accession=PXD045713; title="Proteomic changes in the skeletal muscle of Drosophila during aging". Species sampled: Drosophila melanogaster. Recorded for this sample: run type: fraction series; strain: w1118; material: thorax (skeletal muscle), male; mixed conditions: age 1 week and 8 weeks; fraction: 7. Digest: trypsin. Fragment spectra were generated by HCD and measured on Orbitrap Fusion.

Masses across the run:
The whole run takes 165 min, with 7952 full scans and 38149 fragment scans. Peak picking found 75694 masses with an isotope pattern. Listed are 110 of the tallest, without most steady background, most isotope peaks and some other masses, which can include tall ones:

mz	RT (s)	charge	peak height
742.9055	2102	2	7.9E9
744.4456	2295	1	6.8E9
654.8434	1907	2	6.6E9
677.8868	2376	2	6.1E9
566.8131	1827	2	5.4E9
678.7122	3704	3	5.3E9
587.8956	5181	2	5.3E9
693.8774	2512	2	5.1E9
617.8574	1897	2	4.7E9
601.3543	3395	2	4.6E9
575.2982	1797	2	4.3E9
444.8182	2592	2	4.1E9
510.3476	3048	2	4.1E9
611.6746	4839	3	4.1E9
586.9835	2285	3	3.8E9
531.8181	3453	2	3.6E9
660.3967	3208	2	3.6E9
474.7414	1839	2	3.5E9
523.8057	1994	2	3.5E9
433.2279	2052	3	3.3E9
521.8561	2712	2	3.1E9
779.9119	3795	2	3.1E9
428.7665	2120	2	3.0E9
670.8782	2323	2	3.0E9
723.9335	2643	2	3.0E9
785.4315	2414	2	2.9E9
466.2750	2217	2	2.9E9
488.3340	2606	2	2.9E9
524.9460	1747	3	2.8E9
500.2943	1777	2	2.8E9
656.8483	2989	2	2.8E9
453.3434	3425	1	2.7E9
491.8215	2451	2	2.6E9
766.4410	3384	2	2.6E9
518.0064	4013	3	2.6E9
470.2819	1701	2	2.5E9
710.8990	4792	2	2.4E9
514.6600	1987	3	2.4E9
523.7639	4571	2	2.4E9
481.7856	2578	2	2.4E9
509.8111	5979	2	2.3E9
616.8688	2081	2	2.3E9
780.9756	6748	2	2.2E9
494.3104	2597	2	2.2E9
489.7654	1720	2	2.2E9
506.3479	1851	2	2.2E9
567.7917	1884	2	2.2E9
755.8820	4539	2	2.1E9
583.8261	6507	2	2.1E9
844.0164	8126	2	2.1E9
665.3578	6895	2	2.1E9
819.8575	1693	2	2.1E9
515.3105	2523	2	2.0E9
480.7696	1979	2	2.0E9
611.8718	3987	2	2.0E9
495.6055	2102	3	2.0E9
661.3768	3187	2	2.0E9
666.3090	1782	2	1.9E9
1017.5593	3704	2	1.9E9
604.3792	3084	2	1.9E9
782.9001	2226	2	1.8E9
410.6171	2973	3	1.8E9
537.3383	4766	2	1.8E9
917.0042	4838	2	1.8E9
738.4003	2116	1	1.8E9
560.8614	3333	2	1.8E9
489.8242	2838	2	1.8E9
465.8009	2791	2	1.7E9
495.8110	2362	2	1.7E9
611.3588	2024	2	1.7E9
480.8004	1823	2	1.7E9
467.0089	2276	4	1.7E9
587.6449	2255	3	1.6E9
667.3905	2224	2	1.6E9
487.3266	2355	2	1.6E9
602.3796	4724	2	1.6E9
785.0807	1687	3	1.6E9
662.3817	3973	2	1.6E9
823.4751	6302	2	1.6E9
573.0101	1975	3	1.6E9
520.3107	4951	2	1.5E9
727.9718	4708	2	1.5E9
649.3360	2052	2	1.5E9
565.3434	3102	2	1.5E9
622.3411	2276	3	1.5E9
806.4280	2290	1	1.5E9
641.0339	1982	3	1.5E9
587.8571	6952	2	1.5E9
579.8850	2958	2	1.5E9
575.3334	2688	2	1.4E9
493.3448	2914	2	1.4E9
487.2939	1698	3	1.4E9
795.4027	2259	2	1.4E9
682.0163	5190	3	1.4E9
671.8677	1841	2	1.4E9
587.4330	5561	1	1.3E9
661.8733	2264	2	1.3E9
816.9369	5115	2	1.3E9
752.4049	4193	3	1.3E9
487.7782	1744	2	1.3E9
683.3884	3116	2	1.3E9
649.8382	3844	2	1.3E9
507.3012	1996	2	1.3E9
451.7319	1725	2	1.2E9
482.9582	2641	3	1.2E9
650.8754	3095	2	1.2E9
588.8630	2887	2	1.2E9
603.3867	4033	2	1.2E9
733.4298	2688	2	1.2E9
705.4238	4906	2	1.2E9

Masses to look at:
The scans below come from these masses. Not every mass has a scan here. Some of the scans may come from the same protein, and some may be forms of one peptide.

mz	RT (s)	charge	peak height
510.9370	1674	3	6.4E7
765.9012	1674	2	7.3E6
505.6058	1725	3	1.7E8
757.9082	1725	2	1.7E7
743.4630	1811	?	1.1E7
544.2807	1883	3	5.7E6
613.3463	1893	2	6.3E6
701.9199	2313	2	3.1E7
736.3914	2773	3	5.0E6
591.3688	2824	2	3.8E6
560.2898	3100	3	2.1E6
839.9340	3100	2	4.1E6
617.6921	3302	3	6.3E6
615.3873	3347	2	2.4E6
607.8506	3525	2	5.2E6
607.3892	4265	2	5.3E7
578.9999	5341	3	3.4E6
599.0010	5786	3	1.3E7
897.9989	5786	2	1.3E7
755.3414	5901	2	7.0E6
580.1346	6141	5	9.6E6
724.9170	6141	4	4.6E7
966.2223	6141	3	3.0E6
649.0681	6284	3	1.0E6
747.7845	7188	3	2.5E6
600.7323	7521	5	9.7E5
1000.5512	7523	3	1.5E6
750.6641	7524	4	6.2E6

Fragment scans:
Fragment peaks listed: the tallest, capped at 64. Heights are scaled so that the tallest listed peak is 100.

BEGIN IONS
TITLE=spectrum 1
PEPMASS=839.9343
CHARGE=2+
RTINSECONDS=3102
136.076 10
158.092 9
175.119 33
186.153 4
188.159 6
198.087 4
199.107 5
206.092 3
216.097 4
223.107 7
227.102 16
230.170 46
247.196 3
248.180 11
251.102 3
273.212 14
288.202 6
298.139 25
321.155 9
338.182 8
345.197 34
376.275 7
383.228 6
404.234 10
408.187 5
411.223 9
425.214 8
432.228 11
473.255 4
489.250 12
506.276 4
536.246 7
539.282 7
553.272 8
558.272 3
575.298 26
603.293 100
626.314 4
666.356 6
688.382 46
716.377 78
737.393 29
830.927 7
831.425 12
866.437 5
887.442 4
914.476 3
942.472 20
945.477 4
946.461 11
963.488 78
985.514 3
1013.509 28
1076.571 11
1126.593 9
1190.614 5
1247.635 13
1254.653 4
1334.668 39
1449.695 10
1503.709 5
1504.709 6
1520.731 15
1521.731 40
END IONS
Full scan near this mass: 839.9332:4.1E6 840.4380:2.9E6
Ranked matches:
- [TMT6plex]-DSGNIPEAIQSYR, probability 99%
From: UDP-N-acetylglucosamine--peptide N-acetylglucosaminyltransferase 110 kDa subunit (sxc, Q7KJA9)
Annotated peaks:
mz,ion
136.076,imm(Y)
158.092,y1-NH3
175.119,y1
198.087,int QS-H2O
199.107,int PE-CO
216.097,int QS
223.107,int SY-CO
227.102,int PE
230.170,whole tag
251.102,int SY
298.139,int PEA
321.155,y2-NH3
338.182,y2
345.197,b1
404.234,a2
408.187,y3-NH3
411.223,int IPEA
425.214,y3
432.228,b2
489.250,b3
536.246,y4-NH3
539.282,int PEAIQ
553.272,y4
575.298,a4
603.293,b4
626.314,int PEAIQS
666.356,y5
688.382,a5
716.377,b5
737.393,y6
830.927,prec-H2O++
831.425,prec-NH3++
866.437,y7
914.476,a7
942.472,b7
945.477,y8-H2O
946.461,y8-NH3
963.488,y8
985.514,a8
1013.509,b8
1076.571,y9
1126.593,b9
1190.614,y10
1247.635,y11
1254.653,b10
1334.668,y12

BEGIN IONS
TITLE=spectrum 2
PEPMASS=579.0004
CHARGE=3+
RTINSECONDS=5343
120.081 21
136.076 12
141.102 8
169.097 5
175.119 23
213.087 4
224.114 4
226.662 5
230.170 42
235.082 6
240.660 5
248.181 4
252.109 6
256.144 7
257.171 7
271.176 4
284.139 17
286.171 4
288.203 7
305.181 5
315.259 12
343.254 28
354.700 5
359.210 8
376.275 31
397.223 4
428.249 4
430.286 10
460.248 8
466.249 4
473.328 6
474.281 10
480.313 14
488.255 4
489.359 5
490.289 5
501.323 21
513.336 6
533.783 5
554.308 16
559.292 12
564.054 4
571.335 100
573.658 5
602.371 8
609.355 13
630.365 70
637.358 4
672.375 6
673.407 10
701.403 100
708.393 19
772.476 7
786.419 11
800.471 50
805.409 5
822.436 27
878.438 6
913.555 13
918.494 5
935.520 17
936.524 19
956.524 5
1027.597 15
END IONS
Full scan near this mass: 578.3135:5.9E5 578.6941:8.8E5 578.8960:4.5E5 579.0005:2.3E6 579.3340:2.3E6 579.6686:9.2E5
Ranked matches:
- [TMT6plex]-LSAEAVLNHPWIR, probability 99%
From: non-specific serine/threonine protein kinase (Lk6, Q94548)
Annotated peaks:
mz,ion
175.119,y1
224.114,int NH-CO
230.170,whole tag
252.109,int NH
256.144,int PW-CO
271.176,y2-NH3
284.139,int PW
286.171,y4++
288.203,y2
315.259,a1
343.254,b1
354.700,y5++
397.223,int PWI
430.286,b2
473.328,a3
474.281,y3
501.323,b3
554.308,y4-NH3
571.335,y4
602.371,a4
630.365,b4
673.407,a5
701.403,b5
708.393,y5
772.476,a6
800.471,b6
805.409,y6-NH3
822.436,y6
913.555,b7
918.494,y7-NH3
935.520,y7
936.524,y7 isotope
1027.597,b8

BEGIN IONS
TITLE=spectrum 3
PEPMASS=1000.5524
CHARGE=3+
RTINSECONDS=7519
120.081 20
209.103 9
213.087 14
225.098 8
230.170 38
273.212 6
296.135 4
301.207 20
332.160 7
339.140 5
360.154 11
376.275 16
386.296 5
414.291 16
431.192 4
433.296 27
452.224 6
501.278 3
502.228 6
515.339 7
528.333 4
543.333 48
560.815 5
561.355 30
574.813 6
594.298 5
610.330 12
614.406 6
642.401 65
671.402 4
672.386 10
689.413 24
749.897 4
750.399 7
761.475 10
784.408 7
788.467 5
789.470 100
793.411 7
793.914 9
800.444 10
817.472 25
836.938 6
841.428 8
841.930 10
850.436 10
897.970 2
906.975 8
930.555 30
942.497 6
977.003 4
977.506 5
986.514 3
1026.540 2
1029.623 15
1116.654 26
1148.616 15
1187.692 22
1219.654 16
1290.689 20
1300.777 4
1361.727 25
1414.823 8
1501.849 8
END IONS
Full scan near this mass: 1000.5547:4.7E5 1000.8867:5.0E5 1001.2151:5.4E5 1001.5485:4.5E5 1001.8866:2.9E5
Ranked matches:
- [TMT6plex]-ALEVFPDFAAAHSNLASVLQQQGK[TMT6plex], probability 99%
From: UDP-N-acetylglucosamine--peptide N-acetylglucosaminyltransferase 110 kDa subunit (sxc, Q7KJA9)
Annotated peaks:
mz,ion
120.081,imm(F)
209.103,int AH
213.087,int PD
225.098,int HS
230.170,whole tag
273.212,a1
296.135,int AHS
301.207,b1
339.140,int HSN
360.154,int FPD
376.275,y1
386.296,a2
414.291,b2
431.192,int PDFA
433.296,y2
452.224,int HSNL
502.228,int PDFAA
515.339,a3
543.333,b3
561.355,y3
614.406,a4
642.401,b4
671.402,y4-H2O
672.386,y4-NH3
689.413,y4
749.897,b12++
750.399,b12++ isotope
761.475,a5
784.408,b13-H2O++
789.470,b5
793.411,b13++
793.914,b13++ isotope
800.444,y5-NH3
817.472,y5
841.428,b14-H2O++
841.930,b14-H2O++ isotope
850.436,b14++
897.970,b15-H2O++
906.975,b15++
930.555,y6
942.497,b16++
977.003,b17-H2O++
977.506,b17-NH3++
1026.540,b18-H2O++
1029.623,y7
1116.654,y8
1148.616,b8
1187.692,y9
1219.654,b9
1290.689,b10
1300.777,y10
1361.727,b11
1414.823,y11
1501.849,y12

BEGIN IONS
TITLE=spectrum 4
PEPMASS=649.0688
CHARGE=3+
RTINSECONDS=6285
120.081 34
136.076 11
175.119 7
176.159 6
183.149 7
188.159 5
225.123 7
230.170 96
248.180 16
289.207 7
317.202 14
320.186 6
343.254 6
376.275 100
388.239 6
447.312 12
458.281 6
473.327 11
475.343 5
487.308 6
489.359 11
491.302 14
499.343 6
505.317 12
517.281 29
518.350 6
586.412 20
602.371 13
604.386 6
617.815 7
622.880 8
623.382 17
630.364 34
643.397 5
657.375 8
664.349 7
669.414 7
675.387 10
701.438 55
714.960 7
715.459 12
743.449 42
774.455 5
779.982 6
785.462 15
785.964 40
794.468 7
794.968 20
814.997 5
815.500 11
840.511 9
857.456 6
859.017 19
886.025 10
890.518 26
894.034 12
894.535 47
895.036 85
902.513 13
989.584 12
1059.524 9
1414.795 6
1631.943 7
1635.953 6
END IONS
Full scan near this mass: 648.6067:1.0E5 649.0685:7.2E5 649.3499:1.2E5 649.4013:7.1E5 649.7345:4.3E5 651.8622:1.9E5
Ranked matches:
- [TMT6plex]-SAEILFVVRPIDK[TMT6plex], probability 99%
From: Transcription initiation factor IIE subunit beta (TfIIEbeta, O96881)
Annotated peaks:
mz,ion
120.081,imm(F)
230.170,whole tag
289.207,a1
317.202,b1
376.275,y1
388.239,b2
491.302,y2
517.281,b3
602.371,a4
604.386,y3
622.880,b9++
630.364,b4
643.397,prec-NH3+++
701.438,y4
714.960,y10++
715.459,y10++ isotope
743.449,b5
785.462,b12++
814.997,y12++
815.500,y12++ isotope
840.511,y5-NH3
890.518,b6
989.584,b7

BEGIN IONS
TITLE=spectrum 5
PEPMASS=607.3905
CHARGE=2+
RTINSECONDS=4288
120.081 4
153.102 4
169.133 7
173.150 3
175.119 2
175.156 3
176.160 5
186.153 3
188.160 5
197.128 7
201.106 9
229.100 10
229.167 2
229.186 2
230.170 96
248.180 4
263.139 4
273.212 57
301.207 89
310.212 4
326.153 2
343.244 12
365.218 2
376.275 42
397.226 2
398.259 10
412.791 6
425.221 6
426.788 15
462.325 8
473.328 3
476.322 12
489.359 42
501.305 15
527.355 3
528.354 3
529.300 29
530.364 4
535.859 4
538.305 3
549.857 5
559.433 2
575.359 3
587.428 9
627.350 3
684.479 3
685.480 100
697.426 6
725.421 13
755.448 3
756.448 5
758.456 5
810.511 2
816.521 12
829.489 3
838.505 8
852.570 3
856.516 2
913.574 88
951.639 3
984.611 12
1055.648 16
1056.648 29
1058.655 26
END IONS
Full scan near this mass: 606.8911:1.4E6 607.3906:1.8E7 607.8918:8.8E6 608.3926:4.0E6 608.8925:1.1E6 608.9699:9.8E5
Ranked matches:
- [TMT6plex]-APMPVLK[TMT6plex], probability 95%
From: Mitochondrial fission process protein 1 (bs13c01.y1, Q9VX02)
Annotated peaks:
mz,ion
169.133,int PV-CO
197.128,int PV
201.106,int PM-CO
229.100,int PM
230.170,whole tag
273.212,a1
301.207,b1
310.212,int PVL
326.153,int PMP
343.244,y4++
376.275,y1
398.259,b2
425.221,int PMPV
489.359,y2
501.305,a3
529.300,b3
538.305,int PMPVL
685.480,y4
697.426,a5
725.421,b5
810.511,a6
816.521,y5
838.505,b6
913.574,y6

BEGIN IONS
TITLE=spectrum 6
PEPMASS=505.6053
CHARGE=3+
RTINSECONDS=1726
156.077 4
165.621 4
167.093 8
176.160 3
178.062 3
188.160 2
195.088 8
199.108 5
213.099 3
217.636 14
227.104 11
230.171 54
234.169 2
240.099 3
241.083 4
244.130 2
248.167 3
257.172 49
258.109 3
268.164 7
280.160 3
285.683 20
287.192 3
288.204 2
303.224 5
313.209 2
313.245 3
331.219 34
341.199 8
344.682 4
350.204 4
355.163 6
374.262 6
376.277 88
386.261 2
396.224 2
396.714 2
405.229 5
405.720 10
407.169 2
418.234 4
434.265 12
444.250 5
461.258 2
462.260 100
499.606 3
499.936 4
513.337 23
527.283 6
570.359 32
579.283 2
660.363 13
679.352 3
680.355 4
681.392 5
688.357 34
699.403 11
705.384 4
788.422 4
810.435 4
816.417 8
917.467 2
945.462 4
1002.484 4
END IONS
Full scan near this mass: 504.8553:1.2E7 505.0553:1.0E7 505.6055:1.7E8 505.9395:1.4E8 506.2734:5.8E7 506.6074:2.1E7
Ranked matches:
- [TMT6plex]-TMPEQEGHK[TMT6plex], probability 99%
From: IP11926p (Dmel\CG11893, Q9VBT2)
Annotated peaks:
mz,ion
167.093,int GH-CO
195.088,int GH
199.108,int PE-CO
227.104,int PE
230.171,whole tag
240.099,int EQ-H2O
257.172,y2++
258.109,int EQ
285.683,y3++
303.224,a1
331.219,b1
341.199,y4-H2O++
350.204,y4++
355.163,int PEQ
376.277,y1
405.229,y5-H2O++
405.720,y5-NH3++
434.265,a2
444.250,b2-H2O
462.260,b2
499.606,prec-H2O+++
499.936,prec-NH3+++
513.337,y2
527.283,y7++
570.359,y3
660.363,a4
681.392,y4-H2O
688.357,b4
699.403,y4
788.422,a5
810.435,y5-NH3
816.417,b5
917.467,a6
945.462,b6
1002.484,b7

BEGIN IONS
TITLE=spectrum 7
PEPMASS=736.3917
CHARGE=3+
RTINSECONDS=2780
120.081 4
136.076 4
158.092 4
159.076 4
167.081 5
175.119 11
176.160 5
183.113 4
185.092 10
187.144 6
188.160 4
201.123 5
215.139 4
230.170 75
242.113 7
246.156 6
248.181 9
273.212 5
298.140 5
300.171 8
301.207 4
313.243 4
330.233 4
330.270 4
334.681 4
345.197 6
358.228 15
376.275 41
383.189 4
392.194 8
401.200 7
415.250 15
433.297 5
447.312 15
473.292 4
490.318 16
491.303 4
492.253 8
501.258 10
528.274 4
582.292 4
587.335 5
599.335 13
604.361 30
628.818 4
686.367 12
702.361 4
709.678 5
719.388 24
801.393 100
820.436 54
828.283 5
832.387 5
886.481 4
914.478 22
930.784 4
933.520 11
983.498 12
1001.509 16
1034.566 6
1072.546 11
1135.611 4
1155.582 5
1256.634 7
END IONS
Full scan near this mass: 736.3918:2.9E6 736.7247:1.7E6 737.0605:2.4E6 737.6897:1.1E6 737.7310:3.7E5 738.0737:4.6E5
Ranked matches:
- [TMT6plex]-QGPSSDISATTITDNNK[TMT6plex], probability 99%
From: non-specific serine/threonine protein kinase (Lk6, Q94548)
Annotated peaks:
mz,ion
159.076,int SA
167.081,int PS-H2O
183.113,int IS-H2O
185.092,int PS
187.144,int TI-CO
201.123,int IS
215.139,int TI
230.170,whole tag
242.113,int GPS
330.233,a1
358.228,b1
376.275,y1
415.250,b2
473.292,y2-NH3
490.318,y2
587.335,y3-NH3
599.335,b4
604.361,y3
686.367,b5
702.361,y4-NH3
719.388,y4
801.393,b6
820.436,y5
886.481,a7
914.478,b7
933.520,y6
983.498,b8-H2O
1001.509,b8
1034.566,y7
1072.546,b9
1135.611,y8
1155.582,b10-H2O
1256.634,b11-H2O

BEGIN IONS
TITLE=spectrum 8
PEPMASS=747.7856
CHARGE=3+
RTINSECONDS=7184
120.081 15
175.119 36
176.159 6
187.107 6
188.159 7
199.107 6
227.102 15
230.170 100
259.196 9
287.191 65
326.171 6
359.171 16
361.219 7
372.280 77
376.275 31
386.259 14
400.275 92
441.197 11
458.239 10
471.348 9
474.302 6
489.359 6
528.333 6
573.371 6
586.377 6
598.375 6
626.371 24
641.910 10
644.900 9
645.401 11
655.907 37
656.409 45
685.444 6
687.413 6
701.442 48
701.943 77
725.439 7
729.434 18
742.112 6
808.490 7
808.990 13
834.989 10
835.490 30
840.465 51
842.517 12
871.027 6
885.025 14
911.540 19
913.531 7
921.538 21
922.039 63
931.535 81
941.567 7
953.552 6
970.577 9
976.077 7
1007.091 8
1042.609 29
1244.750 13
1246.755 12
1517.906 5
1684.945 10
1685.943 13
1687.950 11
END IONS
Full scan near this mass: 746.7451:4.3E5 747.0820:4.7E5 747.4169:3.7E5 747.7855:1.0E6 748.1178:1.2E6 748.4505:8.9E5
Ranked matches:
- [TMT6plex]-GIPEVDLK[TMT6plex]PFNVLSVR, probability 99%
From: IP10158p (Dmel\CG7079, Q9VDF7)
Annotated peaks:
mz,ion
120.081,imm(F)
175.119,y1
187.107,int SV
199.107,int PE-CO
227.102,int PE
230.170,whole tag
259.196,a1
287.191,b1
326.171,int PEV
359.171,int PFN
361.219,y3
372.280,a2
400.275,b2
441.197,int PEVD
458.239,int PFNV
471.348,int LK[TMT6plex]
474.302,y4
573.371,y5
586.377,int DLK[TMT6plex]
598.375,a4
626.371,b4
644.900,y9++
645.401,y9++ isotope
655.907,b8++
656.409,b8++ isotope
685.444,int VDLK[TMT6plex]
687.413,y6
701.442,y10++
701.943,y10++ isotope
725.439,b5
742.112,prec-NH3+++
808.490,y12++
808.990,y12++ isotope
834.989,b11++
840.465,b6
911.540,int PEVDLK[TMT6plex]
913.531,y8-H2O
921.538,y14++
931.535,y8
953.552,b7

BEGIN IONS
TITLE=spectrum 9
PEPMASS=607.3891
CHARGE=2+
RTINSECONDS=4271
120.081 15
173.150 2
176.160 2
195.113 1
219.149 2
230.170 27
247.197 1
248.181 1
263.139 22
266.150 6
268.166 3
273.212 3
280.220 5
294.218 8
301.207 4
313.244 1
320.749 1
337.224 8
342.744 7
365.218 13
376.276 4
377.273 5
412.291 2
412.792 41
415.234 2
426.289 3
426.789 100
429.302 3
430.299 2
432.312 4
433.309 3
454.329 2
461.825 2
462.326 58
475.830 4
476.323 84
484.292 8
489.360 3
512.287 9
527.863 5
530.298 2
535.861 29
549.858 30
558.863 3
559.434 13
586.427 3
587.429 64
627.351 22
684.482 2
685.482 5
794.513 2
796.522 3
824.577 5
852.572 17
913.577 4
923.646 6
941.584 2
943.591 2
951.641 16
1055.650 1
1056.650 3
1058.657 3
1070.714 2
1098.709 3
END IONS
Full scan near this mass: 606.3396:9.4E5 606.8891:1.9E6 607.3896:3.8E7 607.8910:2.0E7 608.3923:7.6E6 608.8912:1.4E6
Same precursor as scan 5 and at about the same time. Shared peaks include that scan's b1, y1, y2, y4 and y6.
Ranked matches:
- [TMT6plex]-APMPVLK[TMT6plex], probability 90%
From: Mitochondrial fission process protein 1 (bs13c01.y1, Q9VX02)
Annotated peaks:
mz,ion
230.170,whole tag
273.212,a1
301.207,b1
376.276,y1
489.360,y2
685.482,y4
913.577,y6

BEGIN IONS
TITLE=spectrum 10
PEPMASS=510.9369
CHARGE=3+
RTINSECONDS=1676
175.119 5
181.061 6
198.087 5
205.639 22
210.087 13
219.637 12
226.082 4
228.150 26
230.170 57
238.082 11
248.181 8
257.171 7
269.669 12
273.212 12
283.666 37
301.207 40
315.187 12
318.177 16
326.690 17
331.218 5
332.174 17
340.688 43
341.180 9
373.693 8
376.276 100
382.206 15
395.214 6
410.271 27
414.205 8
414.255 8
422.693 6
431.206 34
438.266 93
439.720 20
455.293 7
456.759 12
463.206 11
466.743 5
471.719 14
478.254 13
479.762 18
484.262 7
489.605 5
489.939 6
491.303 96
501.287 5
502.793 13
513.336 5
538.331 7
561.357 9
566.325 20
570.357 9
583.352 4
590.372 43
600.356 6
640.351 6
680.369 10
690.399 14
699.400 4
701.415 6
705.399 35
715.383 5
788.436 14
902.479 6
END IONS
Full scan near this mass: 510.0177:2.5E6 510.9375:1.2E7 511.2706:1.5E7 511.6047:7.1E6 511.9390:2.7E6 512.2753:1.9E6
Compared with scan 6, the neutral mass is about 15.99 Da heavier. The peaks in common include scan 6's b1, y1, y2, y2++, y3 and y4. Shifted by that mass: scan 6's b2 to 478.254.
Ranked matches:
- [TMT6plex]-TM[Oxidation]PEQEGHK[TMT6plex], probability 90%
From: IP11926p (Dmel\CG11893, Q9VBT2)
Annotated peaks:
mz,ion
230.170,whole tag
257.171,y2++
331.218,b1
376.276,y1
414.255,b2-CH4SO
478.254,b2
489.605,prec-CH4SO+++
489.939,prec-CH4SO+++ isotope
513.336,y2
570.357,y3
640.351,b4-CH4SO
699.400,y4

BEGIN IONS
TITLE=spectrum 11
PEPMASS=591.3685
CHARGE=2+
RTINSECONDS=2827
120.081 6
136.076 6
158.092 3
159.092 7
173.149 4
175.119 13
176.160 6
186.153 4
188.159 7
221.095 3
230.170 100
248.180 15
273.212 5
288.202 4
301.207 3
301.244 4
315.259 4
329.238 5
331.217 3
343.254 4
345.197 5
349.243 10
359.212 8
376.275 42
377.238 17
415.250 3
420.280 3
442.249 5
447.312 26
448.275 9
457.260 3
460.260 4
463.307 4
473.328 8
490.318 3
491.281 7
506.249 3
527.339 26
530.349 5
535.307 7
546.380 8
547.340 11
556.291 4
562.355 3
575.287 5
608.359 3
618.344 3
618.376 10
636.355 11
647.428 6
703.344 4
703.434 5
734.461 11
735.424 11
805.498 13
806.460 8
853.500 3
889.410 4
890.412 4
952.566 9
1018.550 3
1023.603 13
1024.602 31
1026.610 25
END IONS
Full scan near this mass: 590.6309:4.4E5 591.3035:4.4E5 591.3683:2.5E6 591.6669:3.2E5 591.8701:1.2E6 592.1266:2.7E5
Ranked matches:
- [TMT6plex]-FASTVAK[TMT6plex], probability 99%
From: Bifunctional purine biosynthesis protein ATIC (BEST:GH11240, Q9VC18)
Annotated peaks:
mz,ion
120.081,imm(F)
230.170,whole tag
349.243,a1
376.275,y1
377.238,b1
420.280,a2
447.312,y2
448.275,b2
535.307,b3
546.380,y3
608.359,a4
618.344,b4-H2O
636.355,b4
647.428,y4
734.461,y5
735.424,b5
805.498,y6
806.460,b6

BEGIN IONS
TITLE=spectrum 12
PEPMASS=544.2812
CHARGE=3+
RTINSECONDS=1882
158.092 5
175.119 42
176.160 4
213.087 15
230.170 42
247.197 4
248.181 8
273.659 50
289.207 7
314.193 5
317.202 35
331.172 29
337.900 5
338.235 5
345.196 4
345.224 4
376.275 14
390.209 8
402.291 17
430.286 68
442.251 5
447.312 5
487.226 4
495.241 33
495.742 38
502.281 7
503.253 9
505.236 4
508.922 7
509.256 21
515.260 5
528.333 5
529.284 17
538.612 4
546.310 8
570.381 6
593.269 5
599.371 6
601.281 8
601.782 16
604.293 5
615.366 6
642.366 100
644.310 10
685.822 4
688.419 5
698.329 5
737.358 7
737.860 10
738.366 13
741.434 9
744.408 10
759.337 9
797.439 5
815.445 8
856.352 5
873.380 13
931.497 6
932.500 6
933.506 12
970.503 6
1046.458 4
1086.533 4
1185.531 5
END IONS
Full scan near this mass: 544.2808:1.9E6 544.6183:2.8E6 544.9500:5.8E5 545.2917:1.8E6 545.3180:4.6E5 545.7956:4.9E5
Ranked matches:
- [TMT6plex]-SLPDVNDDSQRR, probability 99%
From: Sinuous (sinu, Q9VRM3)
Annotated peaks:
mz,ion
158.092,y1-NH3
175.119,y1
213.087,int PD
230.170,whole tag
273.659,y4++
289.207,a1
314.193,y2-NH3
317.202,b1
331.172,y5++
402.291,a2
430.286,b2
442.251,y3-NH3
487.226,int DSQR
495.241,y8++
495.742,y8++ isotope
529.284,y4-NH3
538.612,prec-NH3+++
546.310,y4
601.281,y10++
642.366,b4
644.310,y5-NH3
741.434,b5
759.337,y6-NH3
873.380,y7-NH3
970.503,b7

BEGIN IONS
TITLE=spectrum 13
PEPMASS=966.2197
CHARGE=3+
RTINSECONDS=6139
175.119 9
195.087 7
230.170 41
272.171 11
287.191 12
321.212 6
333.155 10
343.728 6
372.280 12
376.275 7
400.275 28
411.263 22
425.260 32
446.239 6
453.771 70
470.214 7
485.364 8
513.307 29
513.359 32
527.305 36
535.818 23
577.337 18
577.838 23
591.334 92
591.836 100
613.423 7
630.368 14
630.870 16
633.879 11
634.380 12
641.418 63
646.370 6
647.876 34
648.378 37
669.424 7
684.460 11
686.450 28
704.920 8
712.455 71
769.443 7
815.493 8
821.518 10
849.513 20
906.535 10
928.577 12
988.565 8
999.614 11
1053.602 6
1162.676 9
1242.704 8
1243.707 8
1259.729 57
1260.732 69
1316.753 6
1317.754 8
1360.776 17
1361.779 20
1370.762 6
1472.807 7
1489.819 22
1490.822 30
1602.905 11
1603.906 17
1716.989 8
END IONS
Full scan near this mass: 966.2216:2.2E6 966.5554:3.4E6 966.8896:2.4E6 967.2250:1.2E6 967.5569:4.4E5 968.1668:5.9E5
Ranked matches:
- [TMT6plex]-GLIQAHGFQLIETPYALEGK[TMT6plex]PR, probability 99%
From: Trehalose 6-phosphate phosphatase (Tppl, Q9VM18)
Annotated peaks:
mz,ion
175.119,y1
195.087,int HG
230.170,whole tag
272.171,y2
287.191,b1
333.155,int GFQ
343.728,y4++
372.280,a2
400.275,b2
425.260,b6++
446.239,int GFQL
453.771,b7++
470.214,int HGFQ
485.364,a3
513.359,b3
527.305,b8++
591.334,b9++
591.836,b9++ isotope
613.423,a4
630.368,y9++
630.870,y9++ isotope
641.418,b4
647.876,b10++
648.378,b10++ isotope
669.424,y4-NH3
684.460,a5
686.450,y4
712.455,b5
815.493,y5
821.518,a6
849.513,b6
906.535,b7
928.577,y6
999.614,y7
1053.602,b8
1162.676,y8
1242.704,y9-NH3
1243.707,y9-NH3 isotope
1259.729,y9
1260.732,y9 isotope
1360.776,y10
1361.779,b21++
1489.819,y11
1490.822,y11 isotope
1602.905,y12
1603.906,y12 isotope

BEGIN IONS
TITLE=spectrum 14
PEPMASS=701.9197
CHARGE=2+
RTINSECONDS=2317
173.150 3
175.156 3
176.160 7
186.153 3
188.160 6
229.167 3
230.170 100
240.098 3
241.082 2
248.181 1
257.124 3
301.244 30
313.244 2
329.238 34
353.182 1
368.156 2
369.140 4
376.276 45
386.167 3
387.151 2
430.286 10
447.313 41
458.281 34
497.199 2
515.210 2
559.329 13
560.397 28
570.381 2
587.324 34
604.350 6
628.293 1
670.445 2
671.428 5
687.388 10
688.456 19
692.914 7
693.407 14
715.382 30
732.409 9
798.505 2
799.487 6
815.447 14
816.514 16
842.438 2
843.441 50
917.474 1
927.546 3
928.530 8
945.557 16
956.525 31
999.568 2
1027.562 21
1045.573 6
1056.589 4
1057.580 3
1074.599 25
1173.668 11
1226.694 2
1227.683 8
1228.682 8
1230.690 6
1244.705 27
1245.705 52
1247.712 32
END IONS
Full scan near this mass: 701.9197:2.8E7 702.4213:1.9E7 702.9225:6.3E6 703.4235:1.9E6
Ranked matches:
- [TMT6plex]-VEEQQLAK[TMT6plex], probability 99%
From: SD26038p (Sat, Q8MRT7)
Annotated peaks:
mz,ion
230.170,whole tag
257.124,int QQ
301.244,a1
329.238,b1
368.156,int EQQ-H2O
369.140,int EEQ-H2O
376.276,y1
386.167,int EQQ
387.151,int EEQ
430.286,a2
447.313,y2
458.281,b2
515.210,int EEQQ
559.329,a3
560.397,y3
587.324,b3
670.445,y4-H2O
671.428,y4-NH3
687.388,a4
688.456,y4
692.914,prec-H2O++
693.407,prec-NH3++
715.382,b4
799.487,y5-NH3
815.447,a5
816.514,y5
843.441,b5
927.546,y6-H2O
928.530,y6-NH3
945.557,y6
956.525,b6
999.568,a7
1027.562,b7
1056.589,y7-H2O
1057.580,y7-NH3
1074.599,y7

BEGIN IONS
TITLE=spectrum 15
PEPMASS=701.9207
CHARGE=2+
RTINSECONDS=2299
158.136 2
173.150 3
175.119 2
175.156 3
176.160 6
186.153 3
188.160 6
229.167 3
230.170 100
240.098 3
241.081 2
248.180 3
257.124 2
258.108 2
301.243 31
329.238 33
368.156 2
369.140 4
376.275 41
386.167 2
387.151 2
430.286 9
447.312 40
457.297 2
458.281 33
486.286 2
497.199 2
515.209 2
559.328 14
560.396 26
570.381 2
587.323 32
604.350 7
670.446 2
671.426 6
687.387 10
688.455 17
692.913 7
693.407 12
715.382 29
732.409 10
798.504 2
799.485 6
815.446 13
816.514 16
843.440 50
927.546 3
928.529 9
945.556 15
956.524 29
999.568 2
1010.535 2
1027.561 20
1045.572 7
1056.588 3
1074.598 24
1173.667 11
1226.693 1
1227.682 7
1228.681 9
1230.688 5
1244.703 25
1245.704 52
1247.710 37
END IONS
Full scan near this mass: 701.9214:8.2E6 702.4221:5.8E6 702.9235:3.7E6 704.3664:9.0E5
Same precursor as scan 14 and at about the same time. The peaks in common include that scan's b7, y1, y2, y3, y4, y5, y6 and y7.
Ranked matches:
- [TMT6plex]-VEEQQLAK[TMT6plex], probability 99%
From: SD26038p (Sat, Q8MRT7)
Annotated peaks:
mz,ion
230.170,whole tag
240.098,int EQ-H2O
257.124,int QQ
258.108,int EQ
301.243,a1
329.238,b1
368.156,int EQQ-H2O
369.140,int EEQ-H2O
376.275,y1
386.167,int EQQ
387.151,int EEQ
430.286,a2
447.312,y2
458.281,b2
515.209,int EEQQ
559.328,a3
560.396,y3
587.323,b3
670.446,y4-H2O
671.426,y4-NH3
687.387,a4
688.455,y4
692.913,prec-H2O++
693.407,prec-NH3++
715.382,b4
799.485,y5-NH3
815.446,a5
816.514,y5
843.440,b5
927.546,y6-H2O
928.529,y6-NH3
945.556,y6
956.524,b6
999.568,a7
1010.535,b7-NH3
1027.561,b7
1056.588,y7-H2O
1074.598,y7

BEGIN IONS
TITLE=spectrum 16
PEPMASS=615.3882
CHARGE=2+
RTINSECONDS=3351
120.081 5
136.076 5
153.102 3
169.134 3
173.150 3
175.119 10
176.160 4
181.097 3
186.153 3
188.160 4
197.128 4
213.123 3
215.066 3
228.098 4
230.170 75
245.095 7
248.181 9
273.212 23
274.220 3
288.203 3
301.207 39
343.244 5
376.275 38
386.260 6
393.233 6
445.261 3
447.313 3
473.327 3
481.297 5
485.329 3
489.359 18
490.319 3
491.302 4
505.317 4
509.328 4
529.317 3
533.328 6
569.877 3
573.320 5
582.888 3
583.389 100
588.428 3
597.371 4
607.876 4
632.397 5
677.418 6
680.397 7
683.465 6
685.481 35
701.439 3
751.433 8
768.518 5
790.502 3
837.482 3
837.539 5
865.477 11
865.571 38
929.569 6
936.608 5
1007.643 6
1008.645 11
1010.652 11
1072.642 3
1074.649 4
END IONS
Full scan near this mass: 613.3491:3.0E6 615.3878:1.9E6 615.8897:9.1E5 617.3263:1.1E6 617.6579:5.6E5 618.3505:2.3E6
Relative to scan 5, this peptide measures about 16.00 Da heavier. Shared peaks include scan 5's b1, y1, y2, y4 and y4++. Moved by the same mass: scan 5's y6 to 929.569.
Ranked matches:
- [TMT6plex]-APM[Oxidation]PVLK[TMT6plex], probability 98%
From: Mitochondrial fission process protein 1 (bs13c01.y1, Q9VX02)
Annotated peaks:
mz,ion
230.170,whole tag
273.212,a1
301.207,b1
343.244,y4++
376.275,y1
481.297,b3-CH4SO
489.359,y2
583.389,prec-CH4SO++
588.428,y3
677.418,b5-CH4SO
685.481,y4
768.518,y5-CH4SO
790.502,b6-CH4SO
865.571,y6-CH4SO
929.569,y6

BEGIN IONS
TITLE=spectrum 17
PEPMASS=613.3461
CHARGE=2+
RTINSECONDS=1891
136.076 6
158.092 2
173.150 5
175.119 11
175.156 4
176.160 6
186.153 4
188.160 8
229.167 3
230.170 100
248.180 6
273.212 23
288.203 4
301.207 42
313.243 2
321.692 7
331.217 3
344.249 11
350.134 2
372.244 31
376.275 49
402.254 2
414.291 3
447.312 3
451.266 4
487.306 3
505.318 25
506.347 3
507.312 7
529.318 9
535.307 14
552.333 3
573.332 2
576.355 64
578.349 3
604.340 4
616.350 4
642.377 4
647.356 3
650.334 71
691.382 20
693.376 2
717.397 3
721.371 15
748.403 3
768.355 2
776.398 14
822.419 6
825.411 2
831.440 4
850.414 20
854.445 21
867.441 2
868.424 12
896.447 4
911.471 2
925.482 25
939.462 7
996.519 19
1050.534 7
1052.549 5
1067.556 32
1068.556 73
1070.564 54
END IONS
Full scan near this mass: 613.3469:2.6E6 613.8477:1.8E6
Ranked matches:
- [TMT6plex]-AAYDAEK[TMT6plex], probability 99%
From: Uncharacterized protein, isoform F (Dmel\CG42390, A0A6H2EFV6)
Annotated peaks:
mz,ion
136.076,imm(Y)
230.170,whole tag
273.212,a1
301.207,b1
344.249,a2
350.134,int AYD
372.244,b2
376.275,y1
487.306,y2-H2O
505.318,y2
507.312,a3
535.307,b3
576.355,y3
604.340,prec-H2O++
650.334,b4
691.382,y4
693.376,a5
721.371,b5
822.419,a6
850.414,b6
854.445,y5
925.482,y6
Likely interfering peptide: [TMT6plex]-TASGTEYIR/2 at m/z 613.84, with y1 175.119, y2 288.203, b2 402.254, y3 451.266, b5 647.356, b6 776.398, y7 825.411, y8 896.447, b7 939.462, b8 1052.549

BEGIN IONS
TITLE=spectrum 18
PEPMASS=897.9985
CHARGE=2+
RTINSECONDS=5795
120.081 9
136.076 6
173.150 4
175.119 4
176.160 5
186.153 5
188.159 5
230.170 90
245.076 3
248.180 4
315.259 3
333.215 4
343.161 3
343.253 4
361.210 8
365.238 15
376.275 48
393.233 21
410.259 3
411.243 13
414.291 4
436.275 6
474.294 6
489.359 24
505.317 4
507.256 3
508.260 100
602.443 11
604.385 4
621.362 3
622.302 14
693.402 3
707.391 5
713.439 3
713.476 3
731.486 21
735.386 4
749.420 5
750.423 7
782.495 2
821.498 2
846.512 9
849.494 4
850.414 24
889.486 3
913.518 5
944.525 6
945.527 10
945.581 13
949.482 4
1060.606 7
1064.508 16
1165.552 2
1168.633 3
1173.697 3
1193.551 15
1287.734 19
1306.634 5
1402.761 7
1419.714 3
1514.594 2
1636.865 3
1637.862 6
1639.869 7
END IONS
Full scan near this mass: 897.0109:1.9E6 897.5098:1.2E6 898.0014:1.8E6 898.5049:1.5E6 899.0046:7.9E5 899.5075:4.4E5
Ranked matches:
- [TMT6plex]-YDNIDVDEILK[TMT6plex], probability 99%
From: Ejaculatory bulb-specific protein 3 (EbpIII, Q9W1C9)
Annotated peaks:
mz,ion
136.076,imm(Y)
230.170,whole tag
245.076,int DE
343.161,int DNI
365.238,a1
376.275,y1
393.233,b1
489.359,y2
508.260,b2
602.443,y3
622.302,b3
707.391,a4
713.476,y4-H2O
731.486,y4
735.386,b4
846.512,y5
850.414,b5
889.486,prec-NH3++
945.581,y6
949.482,b6
1060.606,y7
1064.508,b7
1165.552,a8
1173.697,y8
1193.551,b8
1287.734,y9
1306.634,b9
1402.761,y10
1419.714,b10

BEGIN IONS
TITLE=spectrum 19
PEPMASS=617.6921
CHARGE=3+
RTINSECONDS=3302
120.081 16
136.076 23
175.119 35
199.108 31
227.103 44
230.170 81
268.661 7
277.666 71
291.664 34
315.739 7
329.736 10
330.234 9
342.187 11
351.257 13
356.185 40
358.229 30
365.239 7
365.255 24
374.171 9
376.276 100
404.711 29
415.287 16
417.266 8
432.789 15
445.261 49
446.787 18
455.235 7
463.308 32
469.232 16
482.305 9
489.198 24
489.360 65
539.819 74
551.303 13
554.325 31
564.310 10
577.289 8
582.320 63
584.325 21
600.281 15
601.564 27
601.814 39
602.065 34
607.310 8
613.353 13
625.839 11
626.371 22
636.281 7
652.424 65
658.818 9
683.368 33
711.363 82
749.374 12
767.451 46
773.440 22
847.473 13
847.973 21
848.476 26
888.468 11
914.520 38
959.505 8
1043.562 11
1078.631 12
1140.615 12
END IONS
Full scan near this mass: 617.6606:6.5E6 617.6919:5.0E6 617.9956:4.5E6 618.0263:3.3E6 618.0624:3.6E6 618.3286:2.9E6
Ranked matches:
- [TMT6plex]-K[TMT6plex]AAYADFYSK[TMT6plex], probability 99%
From: Cyclope, isoform A (cype, Q9VMS1)
Annotated peaks:
mz,ion
120.081,imm(F)
136.076,imm(Y)
230.170,whole tag
329.736,b2++
365.255,b3++
376.276,y1
446.787,b4++
463.308,y2
482.305,b5++
539.819,b6++
613.353,b7++
626.371,y3
773.440,y4
888.468,y5
959.505,y6
1078.631,b6

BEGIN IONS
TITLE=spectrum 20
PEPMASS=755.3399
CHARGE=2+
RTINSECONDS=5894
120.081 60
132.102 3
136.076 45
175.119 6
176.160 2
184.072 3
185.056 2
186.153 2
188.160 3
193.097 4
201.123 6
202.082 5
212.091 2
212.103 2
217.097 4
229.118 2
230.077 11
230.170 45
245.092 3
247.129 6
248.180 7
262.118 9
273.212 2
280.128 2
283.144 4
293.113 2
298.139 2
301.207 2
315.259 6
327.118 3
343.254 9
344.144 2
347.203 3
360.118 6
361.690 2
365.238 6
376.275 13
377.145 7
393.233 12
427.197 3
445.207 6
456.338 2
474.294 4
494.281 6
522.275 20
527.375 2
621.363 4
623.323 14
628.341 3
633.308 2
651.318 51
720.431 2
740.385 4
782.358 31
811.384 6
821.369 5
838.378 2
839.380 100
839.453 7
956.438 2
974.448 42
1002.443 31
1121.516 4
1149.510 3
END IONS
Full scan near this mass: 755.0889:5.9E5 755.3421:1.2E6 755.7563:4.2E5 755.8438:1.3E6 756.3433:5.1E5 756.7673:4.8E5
Ranked matches:
- [TMT6plex]-YEEMGYFNDL, probability 99%
From: IP11926p (Dmel\CG11893, Q9VBT2)
Annotated peaks:
mz,ion
120.081,imm(F)
132.102,y1
136.076,imm(Y)
202.082,int ND-CO
229.118,y2-H2O
230.077,int ND
230.170,whole tag
247.129,y2
262.118,int FN
344.144,y3-NH3
365.238,a1
377.145,int FND
393.233,b1
494.281,a2
522.275,b2
623.323,a3
633.308,b3-H2O
651.318,b3
782.358,b4
811.384,a5
821.369,b5-H2O
839.380,b5
974.448,a6
1002.443,b6
1121.516,a7
1149.510,b7

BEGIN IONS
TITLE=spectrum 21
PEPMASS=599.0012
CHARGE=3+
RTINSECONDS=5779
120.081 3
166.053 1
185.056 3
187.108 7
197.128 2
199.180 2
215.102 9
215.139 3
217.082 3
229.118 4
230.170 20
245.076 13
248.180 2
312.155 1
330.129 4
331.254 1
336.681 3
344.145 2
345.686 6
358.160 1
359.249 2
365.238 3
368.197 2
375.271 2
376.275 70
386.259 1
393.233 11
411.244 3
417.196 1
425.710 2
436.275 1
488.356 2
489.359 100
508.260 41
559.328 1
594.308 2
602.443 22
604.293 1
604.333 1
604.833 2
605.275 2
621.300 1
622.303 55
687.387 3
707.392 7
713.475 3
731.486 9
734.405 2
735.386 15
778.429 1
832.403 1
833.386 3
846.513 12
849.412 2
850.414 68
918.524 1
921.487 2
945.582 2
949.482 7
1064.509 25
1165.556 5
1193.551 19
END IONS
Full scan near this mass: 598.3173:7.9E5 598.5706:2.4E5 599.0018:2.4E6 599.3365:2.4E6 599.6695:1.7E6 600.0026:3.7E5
Same neutral mass as scan 18, at another charge and at about the same time. Recurring here: scan 18's b7, b8, y1, y2, y3, y4, y5 and y6.
Ranked matches:
- [TMT6plex]-YDNIDVDEILK[TMT6plex], probability 99%
From: Ejaculatory bulb-specific protein 3 (EbpIII, Q9W1C9)
Annotated peaks:
mz,ion
187.108,int DV-CO
215.102,int DV
217.082,int DE-CO
229.118,int ID
230.170,whole tag
245.076,int DE
330.129,int DVD
344.145,int VDE
358.160,int DEI
359.249,y1-NH3
365.238,a1
376.275,y1
393.233,b1
489.359,y2
508.260,b2
594.308,a3
602.443,y3
604.293,b3-H2O
605.275,b3-NH3
622.303,b3
707.392,a4
713.475,y4-H2O
731.486,y4
735.386,b4
832.403,b5-H2O
833.386,b5-NH3
846.513,y5
850.414,b5
921.487,a6
945.582,y6
949.482,b6
1064.509,b7
1165.556,a8
1193.551,b8

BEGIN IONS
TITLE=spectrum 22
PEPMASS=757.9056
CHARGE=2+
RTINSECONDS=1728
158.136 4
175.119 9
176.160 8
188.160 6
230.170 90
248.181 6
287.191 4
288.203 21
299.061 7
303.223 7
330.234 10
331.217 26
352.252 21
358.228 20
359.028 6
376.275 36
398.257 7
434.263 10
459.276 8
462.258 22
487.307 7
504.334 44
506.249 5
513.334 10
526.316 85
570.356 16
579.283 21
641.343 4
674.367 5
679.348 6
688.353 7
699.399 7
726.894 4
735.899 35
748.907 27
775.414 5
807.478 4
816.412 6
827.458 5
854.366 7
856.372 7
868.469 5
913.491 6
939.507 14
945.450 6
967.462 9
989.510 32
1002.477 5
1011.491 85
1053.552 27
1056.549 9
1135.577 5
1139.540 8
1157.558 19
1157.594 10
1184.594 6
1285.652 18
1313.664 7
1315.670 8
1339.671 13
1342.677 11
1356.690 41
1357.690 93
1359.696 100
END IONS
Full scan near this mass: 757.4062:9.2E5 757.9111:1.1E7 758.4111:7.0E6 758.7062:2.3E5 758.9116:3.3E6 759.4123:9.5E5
The same neutral mass as scan 6, in a different charge state and at about the same time. The peaks in common include that scan's b4, b5, b6, b7, y1, y2, y3 and y4.
Ranked matches:
- [TMT6plex]-TMPEQEGHK[TMT6plex], probability 99%
From: IP11926p (Dmel\CG11893, Q9VBT2)
Annotated peaks:
mz,ion
230.170,whole tag
303.223,a1
331.217,b1
376.275,y1
434.263,a2
462.258,b2
513.334,y2
570.356,y3
688.353,b4
699.399,y4
748.907,prec-H2O++
816.412,b5
827.458,y5
945.450,b6
1002.477,b7
1053.552,y7
1139.540,b8
1184.594,y8

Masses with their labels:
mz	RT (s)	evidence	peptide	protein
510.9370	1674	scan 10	[TMT6plex]-TM[Oxidation]PEQEGHK[TMT6plex]	IP11926p (Q9VBT2)
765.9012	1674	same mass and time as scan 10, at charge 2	[TMT6plex]-TM[Oxidation]PEQEGHK[TMT6plex]	IP11926p (Q9VBT2)
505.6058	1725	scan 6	[TMT6plex]-TMPEQEGHK[TMT6plex]	IP11926p (Q9VBT2)
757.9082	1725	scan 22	[TMT6plex]-TMPEQEGHK[TMT6plex]	IP11926p (Q9VBT2)
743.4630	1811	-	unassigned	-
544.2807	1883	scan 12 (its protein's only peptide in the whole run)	[TMT6plex]-SLPDVNDDSQRR	sinu (rests on one peptide)
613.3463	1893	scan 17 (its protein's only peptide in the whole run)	[TMT6plex]-AAYDAEK[TMT6plex]	Uncharacterized protein, isoform F (A0A6H2EFV6) (rests on one peptide)
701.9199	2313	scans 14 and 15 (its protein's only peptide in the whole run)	[TMT6plex]-VEEQQLAK[TMT6plex]	Sat (rests on one peptide)
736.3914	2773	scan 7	[TMT6plex]-QGPSSDISATTITDNNK[TMT6plex]	Lk6
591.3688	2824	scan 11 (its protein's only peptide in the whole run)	[TMT6plex]-FASTVAK[TMT6plex]	Bifunctional purine biosynthesis protein ATIC (Q9VC18) (rests on one peptide)
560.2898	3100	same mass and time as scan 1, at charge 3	[TMT6plex]-DSGNIPEAIQSYR	sxc
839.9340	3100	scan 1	[TMT6plex]-DSGNIPEAIQSYR	sxc
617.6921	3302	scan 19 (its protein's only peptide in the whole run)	[TMT6plex]-K[TMT6plex]AAYADFYSK[TMT6plex]	cype (rests on one peptide)
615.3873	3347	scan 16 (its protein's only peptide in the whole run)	[TMT6plex]-APM[Oxidation]PVLK[TMT6plex]	bs13c01.y1 (rests on one peptide)
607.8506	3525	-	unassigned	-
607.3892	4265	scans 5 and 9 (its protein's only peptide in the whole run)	[TMT6plex]-APMPVLK[TMT6plex]	bs13c01.y1 (rests on one peptide)
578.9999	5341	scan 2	[TMT6plex]-LSAEAVLNHPWIR	Lk6
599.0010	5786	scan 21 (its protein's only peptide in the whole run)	[TMT6plex]-YDNIDVDEILK[TMT6plex]	EbpIII (rests on one peptide)
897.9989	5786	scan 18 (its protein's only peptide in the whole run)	[TMT6plex]-YDNIDVDEILK[TMT6plex]	EbpIII (rests on one peptide)
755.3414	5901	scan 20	[TMT6plex]-YEEMGYFNDL	IP11926p (Q9VBT2)
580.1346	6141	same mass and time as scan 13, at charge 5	[TMT6plex]-GLIQAHGFQLIETPYALEGK[TMT6plex]PR	Tppl
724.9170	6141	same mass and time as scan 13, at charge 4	[TMT6plex]-GLIQAHGFQLIETPYALEGK[TMT6plex]PR	Tppl
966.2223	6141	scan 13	[TMT6plex]-GLIQAHGFQLIETPYALEGK[TMT6plex]PR	Tppl
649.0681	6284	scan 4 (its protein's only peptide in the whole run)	[TMT6plex]-SAEILFVVRPIDK[TMT6plex]	TfIIEbeta (rests on one peptide)
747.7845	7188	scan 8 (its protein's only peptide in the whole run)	[TMT6plex]-GIPEVDLK[TMT6plex]PFNVLSVR	IP10158p (Q9VDF7) (rests on one peptide)
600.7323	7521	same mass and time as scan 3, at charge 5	[TMT6plex]-ALEVFPDFAAAHSNLASVLQQQGK[TMT6plex]	sxc
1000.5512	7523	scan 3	[TMT6plex]-ALEVFPDFAAAHSNLASVLQQQGK[TMT6plex]	sxc
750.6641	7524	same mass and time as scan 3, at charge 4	[TMT6plex]-ALEVFPDFAAAHSNLASVLQQQGK[TMT6plex]	sxc

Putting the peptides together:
- Scans 1 and 3: 2 peptides of UDP-N-acetylglucosamine--peptide N-acetylglucosaminyltransferase 110 kDa subunit (sxc, Q7KJA9). These scans cover residues 382-405 and 470-482 of its 1059 residues.
- Scans 2 and 7: 2 peptides of non-specific serine/threonine protein kinase (Lk6, Q94548). These scans cover residues 392-404 and 748-764 of its 1150 residues.
- Scans 6, 10, 20 and 22: 2 peptides of IP11926p (Dmel\CG11893, Q9VBT2). These scans cover residues 82-90 and 407-416 of its 416 residues.